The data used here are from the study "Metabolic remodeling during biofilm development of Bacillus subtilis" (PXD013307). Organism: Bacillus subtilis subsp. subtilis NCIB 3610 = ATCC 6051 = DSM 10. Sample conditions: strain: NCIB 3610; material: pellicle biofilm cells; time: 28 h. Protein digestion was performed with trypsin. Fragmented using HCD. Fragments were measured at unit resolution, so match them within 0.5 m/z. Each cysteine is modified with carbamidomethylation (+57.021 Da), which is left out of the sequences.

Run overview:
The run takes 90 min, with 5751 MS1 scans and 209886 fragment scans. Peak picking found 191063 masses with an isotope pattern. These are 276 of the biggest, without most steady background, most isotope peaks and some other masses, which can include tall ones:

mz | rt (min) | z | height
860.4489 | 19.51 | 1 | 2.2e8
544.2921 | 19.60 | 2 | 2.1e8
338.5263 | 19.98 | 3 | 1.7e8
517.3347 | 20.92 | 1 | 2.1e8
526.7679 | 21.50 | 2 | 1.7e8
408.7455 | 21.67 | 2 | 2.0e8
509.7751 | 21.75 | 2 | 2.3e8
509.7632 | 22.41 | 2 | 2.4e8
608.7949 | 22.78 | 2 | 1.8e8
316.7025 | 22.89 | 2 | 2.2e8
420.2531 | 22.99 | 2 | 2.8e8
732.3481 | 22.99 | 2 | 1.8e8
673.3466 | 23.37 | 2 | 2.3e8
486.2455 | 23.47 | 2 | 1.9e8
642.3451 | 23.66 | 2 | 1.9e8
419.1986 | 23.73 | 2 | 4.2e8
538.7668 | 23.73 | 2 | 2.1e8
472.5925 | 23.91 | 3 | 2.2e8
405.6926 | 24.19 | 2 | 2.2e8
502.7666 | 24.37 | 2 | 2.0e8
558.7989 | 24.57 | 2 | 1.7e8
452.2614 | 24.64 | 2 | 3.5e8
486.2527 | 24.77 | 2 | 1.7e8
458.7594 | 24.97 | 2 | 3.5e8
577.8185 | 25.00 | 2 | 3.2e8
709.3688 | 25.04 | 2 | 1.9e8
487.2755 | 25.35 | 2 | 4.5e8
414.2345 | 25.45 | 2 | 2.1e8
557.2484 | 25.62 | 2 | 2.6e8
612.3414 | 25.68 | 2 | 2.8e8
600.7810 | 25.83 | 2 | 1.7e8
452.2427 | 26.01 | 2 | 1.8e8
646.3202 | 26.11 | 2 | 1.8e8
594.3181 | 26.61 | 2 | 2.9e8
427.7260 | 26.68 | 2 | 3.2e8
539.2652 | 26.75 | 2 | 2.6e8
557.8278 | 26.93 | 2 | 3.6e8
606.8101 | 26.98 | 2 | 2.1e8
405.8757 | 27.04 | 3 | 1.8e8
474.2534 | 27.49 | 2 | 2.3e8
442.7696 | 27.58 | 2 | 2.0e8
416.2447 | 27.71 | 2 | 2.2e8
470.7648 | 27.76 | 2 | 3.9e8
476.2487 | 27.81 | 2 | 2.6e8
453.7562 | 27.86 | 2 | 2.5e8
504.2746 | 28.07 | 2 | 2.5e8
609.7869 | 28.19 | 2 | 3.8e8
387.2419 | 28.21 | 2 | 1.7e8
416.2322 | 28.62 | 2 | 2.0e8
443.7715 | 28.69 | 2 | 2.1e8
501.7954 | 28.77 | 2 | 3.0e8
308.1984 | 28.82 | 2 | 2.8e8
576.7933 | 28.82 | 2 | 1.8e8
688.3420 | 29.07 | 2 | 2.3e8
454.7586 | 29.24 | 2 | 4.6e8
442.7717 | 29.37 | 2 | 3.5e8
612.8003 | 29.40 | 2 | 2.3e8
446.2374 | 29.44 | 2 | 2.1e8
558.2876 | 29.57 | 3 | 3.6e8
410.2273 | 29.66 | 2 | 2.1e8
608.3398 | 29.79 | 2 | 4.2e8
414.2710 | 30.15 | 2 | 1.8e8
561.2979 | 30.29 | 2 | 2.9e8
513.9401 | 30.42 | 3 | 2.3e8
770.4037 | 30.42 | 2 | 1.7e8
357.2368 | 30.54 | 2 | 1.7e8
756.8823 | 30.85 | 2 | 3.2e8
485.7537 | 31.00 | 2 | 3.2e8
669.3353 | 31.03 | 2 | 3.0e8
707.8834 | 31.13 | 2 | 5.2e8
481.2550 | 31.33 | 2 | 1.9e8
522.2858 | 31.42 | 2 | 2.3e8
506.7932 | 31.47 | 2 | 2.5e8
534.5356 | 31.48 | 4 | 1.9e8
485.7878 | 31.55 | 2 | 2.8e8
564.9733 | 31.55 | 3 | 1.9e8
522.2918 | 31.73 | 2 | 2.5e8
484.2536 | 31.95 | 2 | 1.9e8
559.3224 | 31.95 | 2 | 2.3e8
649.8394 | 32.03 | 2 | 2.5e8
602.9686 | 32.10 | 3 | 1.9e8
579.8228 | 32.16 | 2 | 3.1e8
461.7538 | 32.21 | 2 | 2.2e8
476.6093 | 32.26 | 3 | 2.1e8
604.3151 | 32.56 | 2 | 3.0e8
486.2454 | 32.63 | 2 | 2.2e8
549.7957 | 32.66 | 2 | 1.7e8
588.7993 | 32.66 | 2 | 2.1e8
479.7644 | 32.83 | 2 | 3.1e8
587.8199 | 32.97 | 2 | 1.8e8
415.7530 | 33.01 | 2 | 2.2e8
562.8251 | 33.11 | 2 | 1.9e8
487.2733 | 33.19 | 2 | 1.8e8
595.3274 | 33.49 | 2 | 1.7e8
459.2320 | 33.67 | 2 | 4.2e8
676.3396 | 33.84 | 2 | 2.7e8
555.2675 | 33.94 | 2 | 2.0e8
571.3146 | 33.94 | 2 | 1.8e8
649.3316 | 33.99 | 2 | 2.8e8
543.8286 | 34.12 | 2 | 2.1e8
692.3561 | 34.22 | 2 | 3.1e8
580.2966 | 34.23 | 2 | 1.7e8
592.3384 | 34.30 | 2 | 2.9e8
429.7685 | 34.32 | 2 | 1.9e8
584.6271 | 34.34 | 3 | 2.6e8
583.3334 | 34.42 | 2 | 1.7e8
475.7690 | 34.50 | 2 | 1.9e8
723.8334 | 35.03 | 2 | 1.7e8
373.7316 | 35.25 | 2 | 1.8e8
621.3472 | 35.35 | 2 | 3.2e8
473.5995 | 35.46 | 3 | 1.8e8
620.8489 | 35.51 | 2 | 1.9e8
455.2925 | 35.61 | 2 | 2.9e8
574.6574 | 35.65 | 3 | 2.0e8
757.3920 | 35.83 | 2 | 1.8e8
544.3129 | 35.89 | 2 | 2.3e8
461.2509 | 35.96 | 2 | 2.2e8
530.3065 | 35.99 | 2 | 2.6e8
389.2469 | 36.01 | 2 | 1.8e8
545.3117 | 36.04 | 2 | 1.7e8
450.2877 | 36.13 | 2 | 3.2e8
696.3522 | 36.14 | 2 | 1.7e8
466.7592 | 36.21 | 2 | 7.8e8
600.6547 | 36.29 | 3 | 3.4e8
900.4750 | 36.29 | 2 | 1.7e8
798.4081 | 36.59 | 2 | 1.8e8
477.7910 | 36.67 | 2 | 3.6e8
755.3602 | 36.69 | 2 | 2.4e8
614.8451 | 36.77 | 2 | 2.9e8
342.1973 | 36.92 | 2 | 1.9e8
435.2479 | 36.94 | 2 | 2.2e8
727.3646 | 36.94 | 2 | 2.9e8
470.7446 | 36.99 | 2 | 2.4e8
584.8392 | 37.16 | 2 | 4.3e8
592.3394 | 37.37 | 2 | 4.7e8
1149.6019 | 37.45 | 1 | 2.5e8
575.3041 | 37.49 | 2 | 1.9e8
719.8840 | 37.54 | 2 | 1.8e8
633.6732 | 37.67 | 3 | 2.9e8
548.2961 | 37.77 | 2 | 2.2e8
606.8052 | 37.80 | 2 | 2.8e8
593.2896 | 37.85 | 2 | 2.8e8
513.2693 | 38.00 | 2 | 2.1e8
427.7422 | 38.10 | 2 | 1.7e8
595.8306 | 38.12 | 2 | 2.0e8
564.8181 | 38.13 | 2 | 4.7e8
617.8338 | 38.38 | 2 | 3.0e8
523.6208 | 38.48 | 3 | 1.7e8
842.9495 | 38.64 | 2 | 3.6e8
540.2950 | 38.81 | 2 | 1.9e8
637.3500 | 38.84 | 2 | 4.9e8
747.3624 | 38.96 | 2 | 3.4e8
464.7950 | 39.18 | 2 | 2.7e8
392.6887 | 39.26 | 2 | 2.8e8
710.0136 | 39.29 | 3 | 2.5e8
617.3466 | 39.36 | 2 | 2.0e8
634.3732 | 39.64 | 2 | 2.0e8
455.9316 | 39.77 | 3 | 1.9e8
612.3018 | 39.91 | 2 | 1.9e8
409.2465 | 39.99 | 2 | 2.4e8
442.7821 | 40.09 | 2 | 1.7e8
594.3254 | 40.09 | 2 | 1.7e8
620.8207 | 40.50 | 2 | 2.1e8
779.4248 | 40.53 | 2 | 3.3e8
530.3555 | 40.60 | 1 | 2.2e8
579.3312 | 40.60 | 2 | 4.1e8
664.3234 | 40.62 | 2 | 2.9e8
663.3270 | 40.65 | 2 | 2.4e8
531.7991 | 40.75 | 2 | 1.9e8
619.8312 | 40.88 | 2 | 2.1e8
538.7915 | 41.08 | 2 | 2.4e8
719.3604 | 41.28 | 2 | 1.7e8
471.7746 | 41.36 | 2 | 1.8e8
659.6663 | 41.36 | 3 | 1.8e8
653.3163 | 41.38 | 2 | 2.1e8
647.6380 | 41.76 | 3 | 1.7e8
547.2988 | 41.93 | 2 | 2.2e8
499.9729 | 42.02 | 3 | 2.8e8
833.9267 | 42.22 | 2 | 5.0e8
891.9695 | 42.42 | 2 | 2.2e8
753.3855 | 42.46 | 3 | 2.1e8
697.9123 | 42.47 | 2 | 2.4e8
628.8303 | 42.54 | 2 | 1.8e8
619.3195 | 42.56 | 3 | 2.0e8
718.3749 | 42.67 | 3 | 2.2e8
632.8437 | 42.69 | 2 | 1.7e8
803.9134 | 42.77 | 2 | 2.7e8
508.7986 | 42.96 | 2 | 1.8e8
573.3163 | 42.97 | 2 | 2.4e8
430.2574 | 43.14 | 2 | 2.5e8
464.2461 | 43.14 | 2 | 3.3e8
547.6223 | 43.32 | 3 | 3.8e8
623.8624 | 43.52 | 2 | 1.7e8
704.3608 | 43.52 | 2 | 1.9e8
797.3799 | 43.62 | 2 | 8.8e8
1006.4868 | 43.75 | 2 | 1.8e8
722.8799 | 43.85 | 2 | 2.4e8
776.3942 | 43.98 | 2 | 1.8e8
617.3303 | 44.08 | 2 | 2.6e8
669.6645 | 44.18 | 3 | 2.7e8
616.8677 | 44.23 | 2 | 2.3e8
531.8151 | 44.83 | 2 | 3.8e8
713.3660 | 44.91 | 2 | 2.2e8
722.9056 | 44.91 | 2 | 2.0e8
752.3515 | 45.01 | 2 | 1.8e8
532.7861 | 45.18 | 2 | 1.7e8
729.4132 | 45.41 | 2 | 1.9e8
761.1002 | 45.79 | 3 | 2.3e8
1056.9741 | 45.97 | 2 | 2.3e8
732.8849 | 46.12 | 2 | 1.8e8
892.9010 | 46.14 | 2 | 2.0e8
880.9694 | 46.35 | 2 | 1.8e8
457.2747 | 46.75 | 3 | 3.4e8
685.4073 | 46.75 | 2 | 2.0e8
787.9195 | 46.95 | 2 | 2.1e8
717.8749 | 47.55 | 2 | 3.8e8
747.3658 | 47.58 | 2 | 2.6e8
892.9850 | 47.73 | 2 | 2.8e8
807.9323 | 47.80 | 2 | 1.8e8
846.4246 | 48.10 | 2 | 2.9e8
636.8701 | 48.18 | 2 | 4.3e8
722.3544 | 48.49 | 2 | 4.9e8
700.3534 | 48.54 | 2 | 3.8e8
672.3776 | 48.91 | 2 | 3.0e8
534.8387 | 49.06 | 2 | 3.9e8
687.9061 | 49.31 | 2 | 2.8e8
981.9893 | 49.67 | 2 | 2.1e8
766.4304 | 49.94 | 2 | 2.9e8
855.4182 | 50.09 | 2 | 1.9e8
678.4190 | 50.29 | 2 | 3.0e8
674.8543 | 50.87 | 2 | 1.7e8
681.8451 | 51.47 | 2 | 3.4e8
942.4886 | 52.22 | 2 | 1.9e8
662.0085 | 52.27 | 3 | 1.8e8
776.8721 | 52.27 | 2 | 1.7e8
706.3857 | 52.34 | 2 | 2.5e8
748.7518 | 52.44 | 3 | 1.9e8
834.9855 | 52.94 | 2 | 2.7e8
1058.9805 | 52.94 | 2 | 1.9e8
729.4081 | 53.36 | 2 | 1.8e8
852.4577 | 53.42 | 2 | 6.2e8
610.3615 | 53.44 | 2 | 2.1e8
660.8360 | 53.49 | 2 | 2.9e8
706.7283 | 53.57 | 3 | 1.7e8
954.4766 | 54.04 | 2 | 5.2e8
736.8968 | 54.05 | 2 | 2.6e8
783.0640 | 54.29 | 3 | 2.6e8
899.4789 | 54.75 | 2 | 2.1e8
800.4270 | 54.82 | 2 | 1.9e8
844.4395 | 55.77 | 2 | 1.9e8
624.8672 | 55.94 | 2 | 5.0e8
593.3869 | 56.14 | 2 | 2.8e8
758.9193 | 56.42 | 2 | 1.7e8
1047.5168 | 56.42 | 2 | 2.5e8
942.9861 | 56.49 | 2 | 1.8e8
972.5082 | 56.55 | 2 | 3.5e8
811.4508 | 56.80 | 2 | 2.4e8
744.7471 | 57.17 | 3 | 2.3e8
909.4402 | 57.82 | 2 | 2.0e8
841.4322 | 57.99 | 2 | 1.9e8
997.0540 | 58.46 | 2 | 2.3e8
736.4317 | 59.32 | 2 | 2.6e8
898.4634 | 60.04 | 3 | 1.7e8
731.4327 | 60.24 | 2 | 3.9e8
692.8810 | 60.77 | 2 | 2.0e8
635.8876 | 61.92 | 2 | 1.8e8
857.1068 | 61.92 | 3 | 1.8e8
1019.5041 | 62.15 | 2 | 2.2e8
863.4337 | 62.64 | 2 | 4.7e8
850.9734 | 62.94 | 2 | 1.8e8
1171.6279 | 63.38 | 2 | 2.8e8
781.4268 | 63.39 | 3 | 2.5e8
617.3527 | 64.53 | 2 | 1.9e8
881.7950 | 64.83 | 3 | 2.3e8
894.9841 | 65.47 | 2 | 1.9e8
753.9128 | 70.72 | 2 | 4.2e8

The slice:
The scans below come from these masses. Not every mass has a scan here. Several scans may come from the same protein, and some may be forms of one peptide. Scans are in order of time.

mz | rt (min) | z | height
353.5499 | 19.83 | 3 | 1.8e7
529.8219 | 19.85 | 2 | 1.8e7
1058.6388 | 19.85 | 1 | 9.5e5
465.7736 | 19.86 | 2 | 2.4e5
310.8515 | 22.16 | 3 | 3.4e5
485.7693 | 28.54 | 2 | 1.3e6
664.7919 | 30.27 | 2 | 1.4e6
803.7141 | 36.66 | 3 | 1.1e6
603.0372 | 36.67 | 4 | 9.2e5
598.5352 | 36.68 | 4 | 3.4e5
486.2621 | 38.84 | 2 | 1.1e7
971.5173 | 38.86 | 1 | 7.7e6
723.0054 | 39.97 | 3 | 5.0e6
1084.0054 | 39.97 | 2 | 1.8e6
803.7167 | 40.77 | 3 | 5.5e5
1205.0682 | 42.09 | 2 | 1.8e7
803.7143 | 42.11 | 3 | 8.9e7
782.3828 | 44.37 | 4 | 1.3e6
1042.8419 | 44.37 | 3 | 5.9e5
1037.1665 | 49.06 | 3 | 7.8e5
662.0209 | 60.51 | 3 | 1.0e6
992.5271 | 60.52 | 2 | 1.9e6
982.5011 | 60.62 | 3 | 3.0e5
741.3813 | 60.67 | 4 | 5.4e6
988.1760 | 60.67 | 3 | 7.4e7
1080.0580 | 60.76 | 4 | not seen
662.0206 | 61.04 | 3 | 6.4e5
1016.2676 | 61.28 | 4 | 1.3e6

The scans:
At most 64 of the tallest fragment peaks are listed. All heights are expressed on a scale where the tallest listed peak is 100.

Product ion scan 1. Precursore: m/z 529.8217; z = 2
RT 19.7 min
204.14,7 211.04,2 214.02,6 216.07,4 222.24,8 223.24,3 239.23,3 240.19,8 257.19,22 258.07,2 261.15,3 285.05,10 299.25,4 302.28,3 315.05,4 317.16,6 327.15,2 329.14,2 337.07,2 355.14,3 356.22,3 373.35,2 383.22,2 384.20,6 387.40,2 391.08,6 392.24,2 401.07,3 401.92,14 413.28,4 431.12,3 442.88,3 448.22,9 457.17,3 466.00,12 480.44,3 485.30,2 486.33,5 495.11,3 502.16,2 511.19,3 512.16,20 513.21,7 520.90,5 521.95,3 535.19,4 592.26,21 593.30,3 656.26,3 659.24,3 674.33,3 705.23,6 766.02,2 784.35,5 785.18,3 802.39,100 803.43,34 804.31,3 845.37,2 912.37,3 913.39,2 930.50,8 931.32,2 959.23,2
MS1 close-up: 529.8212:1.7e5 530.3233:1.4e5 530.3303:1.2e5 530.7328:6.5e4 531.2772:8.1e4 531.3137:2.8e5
Leading candidate: KKPIGSGPFK
Est. probability: 99%
Could also be: none found
Source protein: Oligopeptide-binding protein AppA (appA, P42061)
Labelled peaks: 239.23: b_2-H2O+; 240.19: b_2-NH3+; 257.19: b_2+; 401.92: y_8++; 448.22: y_4+; 466.00: y_9++; 535.19: y_5+; 592.26: y_6+; 784.35: y_8-H2O+; 785.18: y_8-H2O+ isotope; 802.39: y_8+; 803.43: y_8+ isotope; 930.50: y_9+; 931.32: y_9+ isotope

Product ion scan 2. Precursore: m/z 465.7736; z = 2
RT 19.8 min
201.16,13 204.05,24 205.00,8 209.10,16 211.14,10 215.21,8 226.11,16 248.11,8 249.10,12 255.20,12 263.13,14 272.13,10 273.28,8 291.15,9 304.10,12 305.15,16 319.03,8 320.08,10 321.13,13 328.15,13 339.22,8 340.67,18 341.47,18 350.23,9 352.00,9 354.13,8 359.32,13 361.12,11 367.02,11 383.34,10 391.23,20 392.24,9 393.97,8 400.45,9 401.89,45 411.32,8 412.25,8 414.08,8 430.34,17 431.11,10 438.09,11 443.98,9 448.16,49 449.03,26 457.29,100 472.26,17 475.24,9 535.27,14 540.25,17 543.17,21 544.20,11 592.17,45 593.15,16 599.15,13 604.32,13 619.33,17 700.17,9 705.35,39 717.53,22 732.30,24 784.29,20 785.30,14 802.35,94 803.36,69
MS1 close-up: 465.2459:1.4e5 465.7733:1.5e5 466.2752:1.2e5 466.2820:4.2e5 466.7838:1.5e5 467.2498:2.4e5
Relative to scan 1, the neutral mass is about 128.10 Da lighter. The peaks in common include scan 1's y_4+, y_5+, y_6+, y_8+ and y_8++.
Leading candidate: KPIGSGPFK
Est. probability: 99%
Could also be: none found
Source protein: Oligopeptide-binding protein AppA (appA, P42061)
Labelled peaks: 209.10: b_2-NH3+; 226.11: b_2+; 321.13: b_3-H2O+; 339.22: b_3+; 391.23: y_3+; 401.89: y_8++; 448.16: y_4+; 535.27: y_5+; 540.25: b_6+; 592.17: y_6+; 593.15: y_6+ isotope; 619.33: b_7-H2O+; 705.35: y_7+; 802.35: y_8+

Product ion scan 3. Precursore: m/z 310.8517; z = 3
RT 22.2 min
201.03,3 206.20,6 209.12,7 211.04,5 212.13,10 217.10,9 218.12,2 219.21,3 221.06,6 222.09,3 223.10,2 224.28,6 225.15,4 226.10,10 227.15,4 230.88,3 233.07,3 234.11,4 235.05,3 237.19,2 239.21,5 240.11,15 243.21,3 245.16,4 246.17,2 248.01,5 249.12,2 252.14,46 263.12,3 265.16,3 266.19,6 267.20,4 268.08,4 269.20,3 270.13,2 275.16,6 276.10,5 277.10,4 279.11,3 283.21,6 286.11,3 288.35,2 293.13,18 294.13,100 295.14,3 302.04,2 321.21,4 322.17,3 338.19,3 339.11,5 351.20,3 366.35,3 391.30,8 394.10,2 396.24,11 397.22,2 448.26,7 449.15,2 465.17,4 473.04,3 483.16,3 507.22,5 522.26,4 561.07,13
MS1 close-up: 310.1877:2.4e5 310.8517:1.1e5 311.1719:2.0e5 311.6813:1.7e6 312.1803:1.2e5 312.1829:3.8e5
Same neutral mass as scan 2, in a different charge state, but 2 min later. Recurring here: scan 2's b_2+, y_3+ and y_4+.
Leading candidate: KPIGSGPFK
Est. probability: 95%
Could also be: none found
Source protein: Oligopeptide-binding protein AppA (appA, P42061)
Labelled peaks: 226.10: b_2+; 294.13: y_2+; 391.30: y_3+; 396.24: b_4+; 397.22: b_4+ isotope; 448.26: y_4+; 449.15: y_4+ isotope

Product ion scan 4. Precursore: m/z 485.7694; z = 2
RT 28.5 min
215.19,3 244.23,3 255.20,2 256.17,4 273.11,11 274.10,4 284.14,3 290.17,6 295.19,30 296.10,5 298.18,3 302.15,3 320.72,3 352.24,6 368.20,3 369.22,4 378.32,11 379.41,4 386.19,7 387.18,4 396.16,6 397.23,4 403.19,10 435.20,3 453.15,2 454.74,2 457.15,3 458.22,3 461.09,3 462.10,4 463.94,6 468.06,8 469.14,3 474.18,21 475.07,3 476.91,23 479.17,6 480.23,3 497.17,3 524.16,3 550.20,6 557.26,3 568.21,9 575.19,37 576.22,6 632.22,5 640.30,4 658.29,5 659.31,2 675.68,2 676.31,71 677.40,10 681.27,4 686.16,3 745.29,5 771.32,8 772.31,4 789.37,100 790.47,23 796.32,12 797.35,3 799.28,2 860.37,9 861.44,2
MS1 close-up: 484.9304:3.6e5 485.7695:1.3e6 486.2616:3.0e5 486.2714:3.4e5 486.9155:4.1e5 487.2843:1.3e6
Leading candidate: no confident match

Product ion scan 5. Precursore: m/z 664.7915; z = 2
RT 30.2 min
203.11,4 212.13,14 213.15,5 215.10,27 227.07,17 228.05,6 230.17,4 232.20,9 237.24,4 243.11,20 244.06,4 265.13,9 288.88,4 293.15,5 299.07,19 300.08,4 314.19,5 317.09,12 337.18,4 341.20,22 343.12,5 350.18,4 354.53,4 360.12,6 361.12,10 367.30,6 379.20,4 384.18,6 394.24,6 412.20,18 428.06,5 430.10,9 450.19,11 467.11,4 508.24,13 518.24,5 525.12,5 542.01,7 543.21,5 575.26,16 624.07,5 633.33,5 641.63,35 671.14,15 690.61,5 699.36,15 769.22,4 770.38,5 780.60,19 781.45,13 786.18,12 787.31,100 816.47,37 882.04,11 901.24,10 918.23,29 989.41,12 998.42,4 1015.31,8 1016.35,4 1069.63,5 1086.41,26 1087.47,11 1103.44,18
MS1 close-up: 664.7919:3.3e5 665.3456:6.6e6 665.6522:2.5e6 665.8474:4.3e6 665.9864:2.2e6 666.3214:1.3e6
Leading candidate: LEANDDYFEGR
Est. probability: 99%
Could also be: none found
Source protein: Oligopeptide-binding protein AppA (appA, P42061)
Labelled peaks: 215.10: a_2+ or y_2-NH3+; 232.20: y_2+; 243.11: b_2+; 314.19: b_3+; 343.12: y_3-H2O+; 361.12: y_3+; 428.06: b_4+; 508.24: y_4+; 525.12: b_5-H2O+; 543.21: b_5+; 671.14: y_5+; 769.22: y_6-NH3+; 786.18: y_6+; 901.24: y_7+; 998.42: y_8-NH3+; 1015.31: y_8+; 1016.35: y_8+ isotope; 1086.41: y_9+; 1087.47: y_9+ isotope

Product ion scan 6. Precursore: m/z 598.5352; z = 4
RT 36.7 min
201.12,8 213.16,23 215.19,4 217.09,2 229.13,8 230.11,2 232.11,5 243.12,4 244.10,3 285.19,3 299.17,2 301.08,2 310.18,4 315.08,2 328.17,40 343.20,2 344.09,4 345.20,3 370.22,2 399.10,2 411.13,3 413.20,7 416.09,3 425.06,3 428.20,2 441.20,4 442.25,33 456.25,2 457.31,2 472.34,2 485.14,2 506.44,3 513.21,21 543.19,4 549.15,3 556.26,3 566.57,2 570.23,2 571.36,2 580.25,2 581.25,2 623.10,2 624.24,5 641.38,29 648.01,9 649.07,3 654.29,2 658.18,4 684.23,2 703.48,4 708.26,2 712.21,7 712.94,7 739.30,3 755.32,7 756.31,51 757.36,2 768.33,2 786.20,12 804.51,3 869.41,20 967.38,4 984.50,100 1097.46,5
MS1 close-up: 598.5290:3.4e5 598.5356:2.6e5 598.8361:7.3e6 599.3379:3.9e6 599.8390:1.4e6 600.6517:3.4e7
Leading candidate: LEANDDYFEGRPYLDT[Dehydrated]VTYK
Est. probability: 35%
Could also be: LEANDDYFEGRPYLDTVT[Dehydrated]YK (25%); LEANDDYFEGRPYLD[Dehydrated]TVTYK (25%)
Positional isomers that this scan does not fully resolve.
Source protein: Oligopeptide-binding protein AppA (appA, P42061)
Labelled peaks, taking the likeliest candidate: 215.19: a_2+; 243.12: b_2+; 310.18: y_2+; 428.20: b_4+; 543.19: b_5+; 641.38: b_6-NH3+; 648.01: y_11++; 658.18: b_6+; 708.26: y_6+; 786.20: y_13++ or b_13++; 984.50: y_8+; 1097.46: b_9+

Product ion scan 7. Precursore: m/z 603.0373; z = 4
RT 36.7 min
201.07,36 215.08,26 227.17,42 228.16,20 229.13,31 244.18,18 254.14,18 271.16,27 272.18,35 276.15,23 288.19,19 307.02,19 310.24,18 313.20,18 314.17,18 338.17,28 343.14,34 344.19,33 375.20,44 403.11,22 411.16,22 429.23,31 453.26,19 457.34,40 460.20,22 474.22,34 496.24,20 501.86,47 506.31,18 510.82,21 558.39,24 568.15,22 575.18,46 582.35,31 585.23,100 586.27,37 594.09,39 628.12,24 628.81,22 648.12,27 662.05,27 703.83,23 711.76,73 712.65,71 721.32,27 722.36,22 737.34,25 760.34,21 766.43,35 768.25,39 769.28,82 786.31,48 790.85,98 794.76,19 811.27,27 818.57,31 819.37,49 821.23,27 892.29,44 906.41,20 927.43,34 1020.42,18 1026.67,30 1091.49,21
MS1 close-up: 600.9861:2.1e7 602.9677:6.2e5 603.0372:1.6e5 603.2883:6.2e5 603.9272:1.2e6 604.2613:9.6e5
Leading candidate: LEANDDYFEGRPYLDTVTYK
Est. probability: 90%
Could also be: none found
Source protein: Oligopeptide-binding protein AppA (appA, P42061)
Labelled peaks: 215.08: a_2+; 310.24: y_2+; 501.86: y_8++; 628.81: y_10++; 721.32: y_12++; 786.31: b_13++; 794.76: y_13++; 821.23: b_7+

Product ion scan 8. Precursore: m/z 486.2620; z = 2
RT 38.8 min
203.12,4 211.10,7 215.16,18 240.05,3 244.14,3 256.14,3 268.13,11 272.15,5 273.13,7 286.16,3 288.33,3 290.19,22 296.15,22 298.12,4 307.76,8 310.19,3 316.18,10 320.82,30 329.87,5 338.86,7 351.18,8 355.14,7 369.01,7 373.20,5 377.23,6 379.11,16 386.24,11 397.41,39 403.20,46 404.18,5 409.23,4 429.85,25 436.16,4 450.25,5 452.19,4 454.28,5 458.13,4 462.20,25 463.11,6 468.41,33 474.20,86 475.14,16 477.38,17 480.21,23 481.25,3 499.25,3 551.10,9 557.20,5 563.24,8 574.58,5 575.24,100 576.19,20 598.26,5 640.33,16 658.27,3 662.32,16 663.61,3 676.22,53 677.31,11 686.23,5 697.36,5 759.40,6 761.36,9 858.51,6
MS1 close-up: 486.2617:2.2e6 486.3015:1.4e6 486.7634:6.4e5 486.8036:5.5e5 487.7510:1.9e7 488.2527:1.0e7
Leading candidate: [Gln->pyro-Glu]-QALTTALDR
Est. probability: 99%
Could also be: none found
Source protein: Oligopeptide-binding protein AppA (appA, P42061)
Labelled peaks: 268.13: a_3+; 272.15: y_2-H2O+; 273.13: y_2-NH3+; 290.19: y_2+; 296.15: b_3+; 379.11: b_4-H2O+; 386.24: y_3-NH3+ or y_7-H2O++; 397.41: b_4+; 403.20: y_3+; 404.18: y_3+ isotope; 474.20: y_4+; 475.14: y_4+ isotope; 477.38: precursor-H2O++; 480.21: b_5-H2O+; 557.20: y_5-H2O+; 575.24: y_5+; 576.19: y_5+ isotope; 658.27: y_6-H2O+; 676.22: y_6+; 677.31: y_6+ isotope

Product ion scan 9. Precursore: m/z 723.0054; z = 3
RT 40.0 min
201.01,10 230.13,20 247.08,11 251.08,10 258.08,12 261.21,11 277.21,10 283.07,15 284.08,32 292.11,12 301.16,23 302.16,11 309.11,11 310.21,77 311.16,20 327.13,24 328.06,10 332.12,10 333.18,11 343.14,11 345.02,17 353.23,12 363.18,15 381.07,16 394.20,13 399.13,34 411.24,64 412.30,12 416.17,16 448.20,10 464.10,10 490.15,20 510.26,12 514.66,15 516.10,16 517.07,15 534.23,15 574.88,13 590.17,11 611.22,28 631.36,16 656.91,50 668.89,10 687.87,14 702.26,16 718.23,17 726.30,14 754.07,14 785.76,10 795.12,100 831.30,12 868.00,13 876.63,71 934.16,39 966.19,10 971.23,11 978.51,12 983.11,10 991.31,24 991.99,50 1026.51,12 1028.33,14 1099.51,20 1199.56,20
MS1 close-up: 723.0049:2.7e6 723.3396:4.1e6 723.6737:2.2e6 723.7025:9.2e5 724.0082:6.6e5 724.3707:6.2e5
Leading candidate: ANDDYFEGRPYLDTVTYK
Est. probability: 99%
Could also be: none found
Source protein: Oligopeptide-binding protein AppA (appA, P42061)
Labelled peaks: 283.07: b_3-H2O+; 284.08: b_3-NH3+; 301.16: b_3+; 310.21: y_2+; 394.20: y_3-NH3+; 399.13: b_4-NH3+; 411.24: y_3+; 412.30: y_3+ isotope; 416.17: b_4+; 510.26: y_4+; 611.22: y_5+; 656.91: y_11++; 726.30: b_6+ or y_6+; 795.12: y_13++; 876.63: y_14++; 934.16: y_15++; 1099.51: y_9+

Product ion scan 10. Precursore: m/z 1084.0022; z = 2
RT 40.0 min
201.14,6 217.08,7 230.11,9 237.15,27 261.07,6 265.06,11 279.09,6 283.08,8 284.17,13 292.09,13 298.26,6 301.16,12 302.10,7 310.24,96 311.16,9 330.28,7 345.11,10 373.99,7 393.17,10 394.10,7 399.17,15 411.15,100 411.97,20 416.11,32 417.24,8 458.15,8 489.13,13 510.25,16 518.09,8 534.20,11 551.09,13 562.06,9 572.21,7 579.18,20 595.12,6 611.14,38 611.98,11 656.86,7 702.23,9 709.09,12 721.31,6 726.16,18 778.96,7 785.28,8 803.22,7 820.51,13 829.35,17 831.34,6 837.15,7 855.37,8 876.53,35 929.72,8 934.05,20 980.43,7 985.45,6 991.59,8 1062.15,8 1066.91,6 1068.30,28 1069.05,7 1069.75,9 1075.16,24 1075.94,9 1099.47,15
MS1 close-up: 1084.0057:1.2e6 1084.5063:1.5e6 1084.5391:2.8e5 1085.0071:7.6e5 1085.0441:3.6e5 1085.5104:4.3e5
Same neutral mass as scan 9, at another charge and at about the same time. The peaks in common include that scan's y_2+, y_3+, y_4+, y_5+, y_9+, y_11++, y_14++ and y_15++.
Leading candidate: ANDDYFEGRPYLDTVTYK
Est. probability: 99%
Could also be: none found
Source protein: Oligopeptide-binding protein AppA (appA, P42061)
Labelled peaks: 283.08: b_3-H2O+; 284.17: b_3-NH3+; 292.09: y_2-H2O+; 301.16: b_3+; 310.24: y_2+; 393.17: y_3-H2O+; 399.17: b_4-NH3+; 411.15: y_3+; 411.97: y_3+ isotope; 416.11: b_4+; 417.24: b_4+ isotope; 510.25: y_4+; 551.09: a_5+; 562.06: b_5-NH3+; 579.18: b_5+; 611.14: y_5+; 611.98: y_5+ isotope; 656.86: y_11++; 709.09: b_6-NH3+; 726.16: b_6+; 829.35: b_14++; 837.15: b_7-H2O+; 855.37: b_7+; 876.53: y_14++; 934.05: y_15++; 985.45: y_8-NH3+; 991.59: y_16++; 1068.30: b_9+; 1075.16: precursor-H2O++; 1099.47: y_9+

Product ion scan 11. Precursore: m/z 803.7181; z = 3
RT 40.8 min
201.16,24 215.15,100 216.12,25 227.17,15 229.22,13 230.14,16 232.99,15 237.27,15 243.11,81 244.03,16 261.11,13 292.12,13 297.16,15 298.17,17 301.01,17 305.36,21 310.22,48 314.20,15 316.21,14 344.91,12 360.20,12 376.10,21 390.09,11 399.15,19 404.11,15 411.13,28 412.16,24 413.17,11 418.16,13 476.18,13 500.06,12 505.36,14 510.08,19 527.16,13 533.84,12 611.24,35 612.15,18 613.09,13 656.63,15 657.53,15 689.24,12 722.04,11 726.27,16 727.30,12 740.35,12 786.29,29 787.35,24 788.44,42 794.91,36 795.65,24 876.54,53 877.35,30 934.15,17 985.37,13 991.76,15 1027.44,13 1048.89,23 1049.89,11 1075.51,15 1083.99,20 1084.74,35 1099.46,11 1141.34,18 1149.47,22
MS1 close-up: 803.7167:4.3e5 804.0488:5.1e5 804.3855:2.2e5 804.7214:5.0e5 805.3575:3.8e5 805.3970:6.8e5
Against scan 9, this peptide measures about 242.14 Da heavier. Shared peaks include scan 9's y_3+, y_4+, y_5+, y_9+, y_11++, y_13++, y_14++ and y_15++.
Leading candidate: LEANDDYFEGRPYLDTVTYK
Est. probability: 99%
Could also be: none found
Source protein: Oligopeptide-binding protein AppA (appA, P42061)
Labelled peaks: 215.15: a_2+; 243.11: b_2+; 292.12: y_2-H2O+; 310.22: y_2+; 314.20: b_3+; 411.13: y_3+; 510.08: y_4+; 611.24: y_5+; 612.15: y_5+ isotope; 656.63: y_11++; 726.27: y_6+; 794.91: y_13++; 876.54: y_14++; 934.15: y_15++; 985.37: y_8-NH3+; 1048.89: y_17++; 1083.99: y_18++; 1099.46: y_9+

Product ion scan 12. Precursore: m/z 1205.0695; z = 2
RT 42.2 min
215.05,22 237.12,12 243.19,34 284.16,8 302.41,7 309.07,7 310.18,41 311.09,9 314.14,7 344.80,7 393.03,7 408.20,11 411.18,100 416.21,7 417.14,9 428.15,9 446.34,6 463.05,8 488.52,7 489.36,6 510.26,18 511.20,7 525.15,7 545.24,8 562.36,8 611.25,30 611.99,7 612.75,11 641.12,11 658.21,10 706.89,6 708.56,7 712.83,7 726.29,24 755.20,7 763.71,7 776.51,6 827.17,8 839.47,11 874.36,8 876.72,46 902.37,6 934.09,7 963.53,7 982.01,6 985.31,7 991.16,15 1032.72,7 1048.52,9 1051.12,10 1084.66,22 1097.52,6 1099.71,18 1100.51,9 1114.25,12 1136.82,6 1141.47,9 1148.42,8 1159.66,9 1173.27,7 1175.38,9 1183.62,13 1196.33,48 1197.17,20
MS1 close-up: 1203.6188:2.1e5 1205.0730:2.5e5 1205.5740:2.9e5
Same neutral mass as scan 11, in a different charge state. Recurring here: that scan's y_3+, y_4+, y_5+, y_6+, y_9+, y_14++, y_15++ and y_17++.
Leading candidate: LEANDDYFEGRPYLDTVTYK
Est. probability: 99%
Could also be: none found
Source protein: Oligopeptide-binding protein AppA (appA, P42061)
Labelled peaks: 215.05: a_2+; 243.19: b_2+; 310.18: y_2+; 314.14: b_3+; 411.18: y_3+; 428.15: b_4+; 510.26: y_4+; 511.20: y_4+ isotope; 525.15: b_5-H2O+; 611.25: y_5+; 641.12: b_6-NH3+; 658.21: b_6+; 726.29: y_6+; 839.47: y_7+; 876.72: y_14++; 934.09: y_15++; 1048.52: y_17++; 1097.52: b_9+; 1099.71: y_9+; 1100.51: y_9+ isotope; 1148.42: y_19++; 1196.33: precursor-H2O++

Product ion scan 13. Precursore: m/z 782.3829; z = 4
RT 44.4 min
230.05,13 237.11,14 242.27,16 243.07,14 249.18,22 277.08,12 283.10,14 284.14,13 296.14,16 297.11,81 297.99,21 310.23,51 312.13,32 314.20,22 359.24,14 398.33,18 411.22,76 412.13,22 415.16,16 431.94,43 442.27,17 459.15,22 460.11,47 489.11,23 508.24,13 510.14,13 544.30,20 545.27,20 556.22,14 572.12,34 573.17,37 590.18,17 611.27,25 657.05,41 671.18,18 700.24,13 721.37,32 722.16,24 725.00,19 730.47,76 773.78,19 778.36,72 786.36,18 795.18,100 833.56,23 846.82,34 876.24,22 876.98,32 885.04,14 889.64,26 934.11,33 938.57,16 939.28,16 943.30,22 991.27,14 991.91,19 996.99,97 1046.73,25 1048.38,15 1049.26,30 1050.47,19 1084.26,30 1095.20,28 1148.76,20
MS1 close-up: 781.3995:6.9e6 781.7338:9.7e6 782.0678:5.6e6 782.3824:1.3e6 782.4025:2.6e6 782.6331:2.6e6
Compared with scan 11, this peptide measures about 717.37 Da heavier. Shared peaks include scan 11's y_2+, y_3+, y_4+, y_5+, y_11++, y_13++, y_15++ and y_18++.
Leading candidate: QGQYIKLEANDDYFEGRPYLDTVTYK
Est. probability: 99%
Could also be: none found
Source protein: Oligopeptide-binding protein AppA (appA, P42061)
Labelled peaks: 296.14: b_3-H2O+; 297.11: b_3-NH3+; 310.23: y_2+; 314.20: b_3+; 411.22: y_3+; 412.13: y_3+ isotope; 459.15: b_4-H2O+; 510.14: y_4+; 573.17: b_10++ or b_5-NH3+; 590.18: b_5+; 611.27: y_5+; 657.05: y_11++; 721.37: y_12++; 795.18: y_13++; 846.82: y_21+++; 934.11: y_15++; 938.57: y_23+++; 991.91: y_16++; 1048.38: y_17++; 1084.26: y_18++; 1148.76: y_19++

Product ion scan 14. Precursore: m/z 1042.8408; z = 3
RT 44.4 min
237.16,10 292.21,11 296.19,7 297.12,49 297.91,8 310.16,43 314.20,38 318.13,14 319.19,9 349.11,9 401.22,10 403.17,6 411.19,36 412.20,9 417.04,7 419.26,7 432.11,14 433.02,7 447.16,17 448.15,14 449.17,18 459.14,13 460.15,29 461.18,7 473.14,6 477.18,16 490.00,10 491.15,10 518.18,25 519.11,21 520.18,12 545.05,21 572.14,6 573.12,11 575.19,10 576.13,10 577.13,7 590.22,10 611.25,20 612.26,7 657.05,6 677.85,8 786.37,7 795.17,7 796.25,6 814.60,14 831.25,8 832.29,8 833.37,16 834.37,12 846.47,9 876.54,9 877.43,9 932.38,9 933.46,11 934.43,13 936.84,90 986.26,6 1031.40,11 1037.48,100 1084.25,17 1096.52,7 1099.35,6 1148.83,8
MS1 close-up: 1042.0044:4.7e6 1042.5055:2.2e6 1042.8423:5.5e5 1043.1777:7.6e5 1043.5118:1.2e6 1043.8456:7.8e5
Same neutral mass as scan 13, at another charge and at about the same time. The peaks in common include scan 13's b_3+, b_5+, y_2+, y_3+, y_5+, y_11++, y_18++ and y_21+++.
Leading candidate: QGQYIKLEANDDYFEGRPYLDTVTYK
Est. probability: 99%
Could also be: none found
Source protein: Oligopeptide-binding protein AppA (appA, P42061)
Labelled peaks: 292.21: y_2-H2O+; 296.19: b_3-H2O+; 297.12: b_3-NH3+; 310.16: y_2+; 314.20: b_3+; 411.19: y_3+; 412.20: y_3+ isotope; 449.17: a_4+; 459.14: b_4-H2O+; 460.15: b_4-NH3+; 461.18: b_4-NH3+ isotope; 477.18: b_4+; 590.22: b_5+; 611.25: y_5+; 612.26: y_5+ isotope; 657.05: y_11++; 846.47: y_21+++; 876.54: y_14++; 936.84: b_16++; 1031.40: b_9+; 1084.25: y_18++

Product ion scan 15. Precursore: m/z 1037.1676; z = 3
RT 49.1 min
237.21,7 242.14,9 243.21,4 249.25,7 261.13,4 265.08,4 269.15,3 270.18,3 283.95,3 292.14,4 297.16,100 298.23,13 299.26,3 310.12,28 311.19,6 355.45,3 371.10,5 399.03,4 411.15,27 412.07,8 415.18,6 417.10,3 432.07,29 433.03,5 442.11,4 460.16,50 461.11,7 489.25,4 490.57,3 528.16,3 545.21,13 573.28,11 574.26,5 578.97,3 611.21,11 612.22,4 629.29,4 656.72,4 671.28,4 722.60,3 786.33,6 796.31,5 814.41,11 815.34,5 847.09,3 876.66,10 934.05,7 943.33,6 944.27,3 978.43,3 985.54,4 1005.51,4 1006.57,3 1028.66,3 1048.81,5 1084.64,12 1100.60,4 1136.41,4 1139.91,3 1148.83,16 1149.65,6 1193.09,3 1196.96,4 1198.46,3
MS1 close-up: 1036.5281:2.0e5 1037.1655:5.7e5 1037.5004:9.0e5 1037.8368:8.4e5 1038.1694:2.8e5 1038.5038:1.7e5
Relative to scan 14, the neutral mass is about 17.02 Da lighter. Shared peaks include that scan's y_2+, y_3+, y_5+ and y_14++. Shifted by that mass: that scan's b_3+ to 297.16, b_4+ to 460.16, b_5+ to 573.28.
Leading candidate: [Gln->pyro-Glu]-QGQYIKLEANDDYFEGRPYLDTVTYK
Est. probability: 99%
Could also be: none found
Source protein: Oligopeptide-binding protein AppA (appA, P42061)
Labelled peaks: 269.15: a_3+; 292.14: y_2-H2O+; 297.16: b_3+; 310.12: y_2+; 411.15: y_3+; 412.07: y_3+ isotope; 432.07: a_4+; 442.11: b_4-H2O+; 460.16: b_4+; 461.11: b_4+ isotope; 545.21: a_5+; 573.28: b_5+; 574.26: b_5+ isotope; 611.21: y_5+; 612.22: y_5+ isotope; 814.41: b_7+; 815.34: b_7+ isotope; 876.66: y_14++; 1148.83: y_19++

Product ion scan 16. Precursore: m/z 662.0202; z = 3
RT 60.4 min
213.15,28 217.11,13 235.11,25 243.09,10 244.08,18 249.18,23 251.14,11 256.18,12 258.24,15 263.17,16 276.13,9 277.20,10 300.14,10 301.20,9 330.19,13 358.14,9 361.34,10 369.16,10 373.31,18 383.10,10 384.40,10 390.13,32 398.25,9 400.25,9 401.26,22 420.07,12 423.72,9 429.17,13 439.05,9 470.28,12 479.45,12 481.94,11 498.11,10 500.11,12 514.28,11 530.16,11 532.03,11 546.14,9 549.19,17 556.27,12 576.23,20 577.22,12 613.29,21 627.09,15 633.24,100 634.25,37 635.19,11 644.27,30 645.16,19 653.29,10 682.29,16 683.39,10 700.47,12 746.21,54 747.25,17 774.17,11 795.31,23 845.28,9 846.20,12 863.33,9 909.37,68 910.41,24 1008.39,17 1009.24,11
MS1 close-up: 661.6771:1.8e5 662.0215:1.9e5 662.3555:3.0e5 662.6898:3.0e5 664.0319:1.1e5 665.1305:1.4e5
Leading candidate: IVTDLALSYVYIGWNEK
Est. probability: 98%
Could also be: none found
Source protein: Oligopeptide-binding protein AppA (appA, P42061)
Labelled peaks: 213.15: b_2+; 276.13: y_2+; 390.13: y_3+; 429.17: b_4+; 514.28: a_5+; 576.23: y_4+; 613.29: b_6+; 633.24: y_5+; 634.25: y_5+ isotope; 746.21: y_6+; 747.25: y_6+ isotope; 909.37: y_7+; 910.41: y_7+ isotope; 1008.39: y_8+; 1009.24: y_8+ isotope

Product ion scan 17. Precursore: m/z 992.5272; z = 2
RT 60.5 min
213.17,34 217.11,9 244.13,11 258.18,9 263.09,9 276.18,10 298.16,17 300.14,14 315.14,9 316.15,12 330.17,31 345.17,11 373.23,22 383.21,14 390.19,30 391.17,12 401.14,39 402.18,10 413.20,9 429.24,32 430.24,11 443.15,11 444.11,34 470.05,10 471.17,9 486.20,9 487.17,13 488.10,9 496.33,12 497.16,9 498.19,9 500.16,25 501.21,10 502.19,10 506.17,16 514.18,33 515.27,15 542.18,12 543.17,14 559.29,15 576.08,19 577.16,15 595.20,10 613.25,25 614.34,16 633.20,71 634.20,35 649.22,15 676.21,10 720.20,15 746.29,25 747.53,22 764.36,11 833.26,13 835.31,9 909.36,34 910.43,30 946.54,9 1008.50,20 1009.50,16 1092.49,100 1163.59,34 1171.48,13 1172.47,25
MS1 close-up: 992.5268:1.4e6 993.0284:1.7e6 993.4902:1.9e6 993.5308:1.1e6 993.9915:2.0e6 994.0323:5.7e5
The same neutral mass as scan 16, at another charge and at about the same time. The peaks in common include that scan's b_6+, y_2+, y_3+, y_4+, y_5+, y_6+, y_7+ and y_8+.
Leading candidate: IVTDLALSYVYIGWNEK
Est. probability: 99%
Could also be: none found
Source protein: Oligopeptide-binding protein AppA (appA, P42061)
Labelled peaks: 213.17: b_2+; 276.18: y_2+; 390.19: y_3+; 401.14: a_4+; 429.24: b_4+; 430.24: b_4+ isotope; 514.18: a_5+; 542.18: b_5+; 576.08: y_4+; 595.20: b_6-H2O+; 613.25: b_6+; 633.20: y_5+; 634.20: y_5+ isotope; 746.29: y_6+; 909.36: y_7+; 1008.50: y_8+; 1009.50: y_8+ isotope; 1171.48: y_9+

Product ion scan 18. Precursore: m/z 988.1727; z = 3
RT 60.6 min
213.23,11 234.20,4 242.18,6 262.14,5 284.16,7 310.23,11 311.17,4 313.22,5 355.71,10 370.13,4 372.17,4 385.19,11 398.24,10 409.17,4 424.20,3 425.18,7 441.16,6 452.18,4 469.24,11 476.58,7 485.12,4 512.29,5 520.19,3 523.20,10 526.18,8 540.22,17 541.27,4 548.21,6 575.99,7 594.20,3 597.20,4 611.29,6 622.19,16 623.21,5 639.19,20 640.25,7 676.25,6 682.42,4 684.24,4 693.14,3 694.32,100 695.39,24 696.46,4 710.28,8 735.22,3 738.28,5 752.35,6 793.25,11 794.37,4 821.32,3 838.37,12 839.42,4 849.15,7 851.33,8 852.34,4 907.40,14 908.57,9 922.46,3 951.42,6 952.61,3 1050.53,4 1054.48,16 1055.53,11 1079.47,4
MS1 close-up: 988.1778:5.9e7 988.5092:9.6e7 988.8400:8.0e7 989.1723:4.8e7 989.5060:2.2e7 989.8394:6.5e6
Leading candidate: VIPDANAAVAQLQAGDINFFNVPATDYK
Est. probability: 90%
Could also be: none found
Source protein: Oligopeptide-binding protein AppA (appA, P42061)
Labelled peaks: 213.23: b_2+ or y_3++; 310.23: y_2+ or b_3+; 526.18: y_4+; 597.20: y_5+; 676.25: y_6-H2O+; 694.32: y_6+; 695.39: y_6+ isotope; 752.35: b_8+; 793.25: y_7+; 794.37: y_7+ isotope; 851.33: b_9+; 852.34: b_9+ isotope; 907.40: y_8+; 908.57: y_8+ isotope; 922.46: b_10+; 1050.53: b_11+; 1054.48: y_9+; 1055.53: y_9+ isotope

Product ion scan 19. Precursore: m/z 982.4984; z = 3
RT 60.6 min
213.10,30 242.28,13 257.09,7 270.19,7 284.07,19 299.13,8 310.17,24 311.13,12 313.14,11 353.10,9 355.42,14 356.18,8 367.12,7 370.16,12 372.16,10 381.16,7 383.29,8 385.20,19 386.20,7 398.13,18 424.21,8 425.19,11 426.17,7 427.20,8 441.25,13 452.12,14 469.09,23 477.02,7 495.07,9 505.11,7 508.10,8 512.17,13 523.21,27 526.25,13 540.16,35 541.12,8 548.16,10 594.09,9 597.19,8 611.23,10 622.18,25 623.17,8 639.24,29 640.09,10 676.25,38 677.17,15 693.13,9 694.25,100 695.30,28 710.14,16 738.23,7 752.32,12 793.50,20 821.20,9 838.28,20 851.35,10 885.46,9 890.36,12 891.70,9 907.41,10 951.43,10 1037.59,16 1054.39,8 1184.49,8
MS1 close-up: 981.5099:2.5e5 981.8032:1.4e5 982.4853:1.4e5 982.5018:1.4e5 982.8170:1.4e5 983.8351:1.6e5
Leading candidate: not identified

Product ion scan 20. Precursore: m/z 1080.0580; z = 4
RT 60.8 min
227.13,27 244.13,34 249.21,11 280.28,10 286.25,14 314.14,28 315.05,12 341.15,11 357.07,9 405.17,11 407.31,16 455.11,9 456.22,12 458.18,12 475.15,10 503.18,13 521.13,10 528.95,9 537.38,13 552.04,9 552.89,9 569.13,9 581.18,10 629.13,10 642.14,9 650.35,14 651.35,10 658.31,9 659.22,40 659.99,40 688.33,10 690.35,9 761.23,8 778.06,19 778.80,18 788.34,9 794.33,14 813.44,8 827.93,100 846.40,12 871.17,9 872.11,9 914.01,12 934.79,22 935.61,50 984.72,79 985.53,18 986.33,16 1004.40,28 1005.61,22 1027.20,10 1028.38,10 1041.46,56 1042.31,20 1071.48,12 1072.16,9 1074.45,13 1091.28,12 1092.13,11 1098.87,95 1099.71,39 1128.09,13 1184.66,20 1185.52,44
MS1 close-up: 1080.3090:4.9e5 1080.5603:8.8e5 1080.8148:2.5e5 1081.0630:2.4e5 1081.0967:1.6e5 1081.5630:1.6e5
Leading candidate: VRQALTTALDRESIVSQVLDGDGEVAYIPESPLSWNYPK
Est. probability: 90%
Could also be: none found
Source protein: Oligopeptide-binding protein AppA (appA, P42061)
Labelled peaks: 227.13: y_2-NH3+; 244.13: y_2+; 407.31: y_3+; 455.11: b_4+; 503.18: y_4-H2O+ or y_8++; 521.13: y_4+; 659.22: y_11++; 690.35: y_5-NH3+; 778.06: b_14++; 794.33: y_6+; 827.93: b_15++; 871.17: b_16++; 984.72: b_18++; 1004.40: y_8+; 1041.46: b_19++; 1074.45: y_9-NH3+; 1098.87: b_20++; 1184.66: b_22++

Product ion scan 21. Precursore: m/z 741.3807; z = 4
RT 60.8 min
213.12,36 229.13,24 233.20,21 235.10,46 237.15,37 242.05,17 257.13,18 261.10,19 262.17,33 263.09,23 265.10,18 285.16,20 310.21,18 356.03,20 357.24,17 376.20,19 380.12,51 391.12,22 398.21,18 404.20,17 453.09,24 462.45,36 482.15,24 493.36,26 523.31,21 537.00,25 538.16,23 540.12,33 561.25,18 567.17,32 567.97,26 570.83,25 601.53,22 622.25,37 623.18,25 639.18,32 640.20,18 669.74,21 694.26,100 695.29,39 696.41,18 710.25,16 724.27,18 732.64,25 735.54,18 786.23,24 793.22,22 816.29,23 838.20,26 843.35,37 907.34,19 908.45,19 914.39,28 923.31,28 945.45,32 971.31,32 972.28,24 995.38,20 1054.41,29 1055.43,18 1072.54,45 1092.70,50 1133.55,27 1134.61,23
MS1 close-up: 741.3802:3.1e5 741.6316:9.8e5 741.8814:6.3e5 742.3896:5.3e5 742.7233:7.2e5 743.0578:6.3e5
The same neutral mass as scan 18, at another charge and at about the same time. Shared peaks include that scan's y_6+, y_7+, y_8+ and y_9+.
Leading candidate: VIPDANAAVAQLQAGDINFFNVPATDYK
Est. probability: 90%
Could also be: none found
Source protein: Oligopeptide-binding protein AppA (appA, P42061)
Labelled peaks: 213.12: b_2+; 310.21: y_2+ or b_3+; 601.53: y_10++; 694.26: y_6+; 695.29: y_6+ isotope; 710.25: b_15++; 793.22: y_7+; 907.34: y_8+; 1054.41: y_9+; 1055.43: y_9+ isotope

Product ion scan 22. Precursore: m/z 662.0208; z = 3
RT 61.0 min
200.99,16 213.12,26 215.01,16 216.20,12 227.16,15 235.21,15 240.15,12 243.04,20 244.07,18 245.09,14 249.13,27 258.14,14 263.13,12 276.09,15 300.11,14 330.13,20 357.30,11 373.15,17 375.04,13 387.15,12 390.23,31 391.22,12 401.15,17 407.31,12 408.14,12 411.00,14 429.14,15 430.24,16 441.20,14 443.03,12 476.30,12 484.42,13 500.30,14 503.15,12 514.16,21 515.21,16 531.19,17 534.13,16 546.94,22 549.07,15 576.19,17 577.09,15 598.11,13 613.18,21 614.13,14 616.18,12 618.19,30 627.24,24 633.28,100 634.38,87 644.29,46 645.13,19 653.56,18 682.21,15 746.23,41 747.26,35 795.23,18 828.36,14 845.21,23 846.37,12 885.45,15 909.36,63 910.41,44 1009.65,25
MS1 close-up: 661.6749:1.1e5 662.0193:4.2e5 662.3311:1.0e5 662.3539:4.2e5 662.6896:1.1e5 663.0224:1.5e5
Same neutral mass as scan 17, in a different charge state and at about the same time. The peaks in common include scan 17's b_4+, b_6+, y_2+, y_3+, y_4+, y_5+, y_6+ and y_7+.
Leading candidate: IVTDLALSYVYIGWNEK
Est. probability: 99%
Could also be: none found
Source protein: Oligopeptide-binding protein AppA (appA, P42061)
Labelled peaks: 213.12: b_2+; 258.14: y_2-H2O+; 276.09: y_2+; 373.15: y_3-NH3+; 390.23: y_3+; 407.31: b_8++; 429.14: b_4+; 576.19: y_4+; 613.18: b_6+; 616.18: y_5-NH3+; 633.28: y_5+; 746.23: y_6+; 909.36: y_7+; 910.41: y_7+ isotope

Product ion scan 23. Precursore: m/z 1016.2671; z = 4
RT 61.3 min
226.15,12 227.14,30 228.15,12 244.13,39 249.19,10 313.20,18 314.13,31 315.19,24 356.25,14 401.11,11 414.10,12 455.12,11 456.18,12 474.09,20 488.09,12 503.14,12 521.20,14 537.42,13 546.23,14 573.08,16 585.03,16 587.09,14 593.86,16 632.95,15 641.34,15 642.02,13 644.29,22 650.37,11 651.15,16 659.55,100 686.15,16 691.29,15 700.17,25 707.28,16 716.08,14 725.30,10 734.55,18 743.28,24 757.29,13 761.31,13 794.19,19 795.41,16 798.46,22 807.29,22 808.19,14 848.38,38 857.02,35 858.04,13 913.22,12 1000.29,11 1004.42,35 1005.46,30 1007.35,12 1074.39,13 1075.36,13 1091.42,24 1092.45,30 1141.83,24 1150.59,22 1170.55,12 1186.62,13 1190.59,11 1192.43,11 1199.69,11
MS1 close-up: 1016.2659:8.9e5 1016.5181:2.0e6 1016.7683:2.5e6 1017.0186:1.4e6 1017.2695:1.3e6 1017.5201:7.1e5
Relative to scan 20, this peptide measures about 255.16 Da lighter. Shared peaks include that scan's y_2+, y_4+, y_6+, y_8+ and y_11++. Shifted by that mass, divided by the ion's charge: scan 20's b_14++ to 650.37 (b_12++ here), b_16++ to 743.28 (b_14++ here), b_18++ to 857.02 (b_16++ here).
Leading candidate: QALTTALDRESIVSQVLDGDGEVAYIPESPLSWNYPK
Est. probability: 99%
Could also be: none found
Source protein: Oligopeptide-binding protein AppA (appA, P42061)
Labelled peaks: 244.13: y_2+; 313.20: b_3+; 414.10: b_4+; 503.14: y_4-H2O+ or y_8++; 521.20: y_4+; 546.23: y_9++; 593.86: b_11++; 650.37: b_12++; 659.55: y_11++; 707.28: y_5+; 743.28: b_14++; 794.19: y_6+; 807.29: b_15++; 857.02: b_16++; 1004.42: y_8+; 1091.42: y_9+; 1186.62: b_11+; 1190.59: b_23-H2O++; 1199.69: b_23++

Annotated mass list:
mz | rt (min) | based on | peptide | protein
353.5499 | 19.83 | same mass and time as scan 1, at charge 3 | KKPIGSGPFK | appA
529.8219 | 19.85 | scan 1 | KKPIGSGPFK | appA
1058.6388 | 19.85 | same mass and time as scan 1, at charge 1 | KKPIGSGPFK | appA
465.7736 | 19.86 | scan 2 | KPIGSGPFK | appA
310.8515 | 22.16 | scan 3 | KPIGSGPFK | appA
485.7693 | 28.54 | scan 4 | not assigned | -
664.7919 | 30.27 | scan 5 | LEANDDYFEGR | appA
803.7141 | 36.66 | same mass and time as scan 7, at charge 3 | LEANDDYFEGRPYLDTVTYK | appA
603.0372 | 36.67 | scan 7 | LEANDDYFEGRPYLDTVTYK | appA
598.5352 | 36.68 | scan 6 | LEANDDYFEGRPYLDT[Dehydrated]VTYK (site uncertain) | appA
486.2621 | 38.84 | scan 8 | [Gln->pyro-Glu]-QALTTALDR | appA
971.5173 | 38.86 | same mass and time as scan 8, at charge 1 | [Gln->pyro-Glu]-QALTTALDR | appA
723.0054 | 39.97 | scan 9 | ANDDYFEGRPYLDTVTYK | appA
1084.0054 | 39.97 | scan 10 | ANDDYFEGRPYLDTVTYK | appA
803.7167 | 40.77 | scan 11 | LEANDDYFEGRPYLDTVTYK | appA
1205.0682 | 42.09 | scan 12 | LEANDDYFEGRPYLDTVTYK | appA
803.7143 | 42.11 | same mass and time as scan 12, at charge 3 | LEANDDYFEGRPYLDTVTYK | appA
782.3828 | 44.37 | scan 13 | QGQYIKLEANDDYFEGRPYLDTVTYK | appA
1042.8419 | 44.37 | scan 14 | QGQYIKLEANDDYFEGRPYLDTVTYK | appA
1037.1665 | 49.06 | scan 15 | [Gln->pyro-Glu]-QGQYIKLEANDDYFEGRPYLDTVTYK | appA
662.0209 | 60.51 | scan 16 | IVTDLALSYVYIGWNEK | appA
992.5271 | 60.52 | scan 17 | IVTDLALSYVYIGWNEK | appA
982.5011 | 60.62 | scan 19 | not assigned | -
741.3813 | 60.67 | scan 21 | VIPDANAAVAQLQAGDINFFNVPATDYK | appA
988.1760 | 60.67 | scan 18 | VIPDANAAVAQLQAGDINFFNVPATDYK | appA
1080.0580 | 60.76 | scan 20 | VRQALTTALDRESIVSQVLDGDGEVAYIPESPLSWNYPK | appA
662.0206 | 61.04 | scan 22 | IVTDLALSYVYIGWNEK | appA
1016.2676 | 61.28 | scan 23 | QALTTALDRESIVSQVLDGDGEVAYIPESPLSWNYPK | appA

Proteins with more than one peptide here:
- Scans 1, 2, 3, 5, 6, 7, 8, 9, 10, 11, 12, 13, 14, 15, 16, 17, 18, 20, 21, 22 and 23: 11 peptides of Oligopeptide-binding protein AppA (appA, P42061). These scans cover residues 203-212, 218-271, 281-297 and 306-344 of its 543 residues.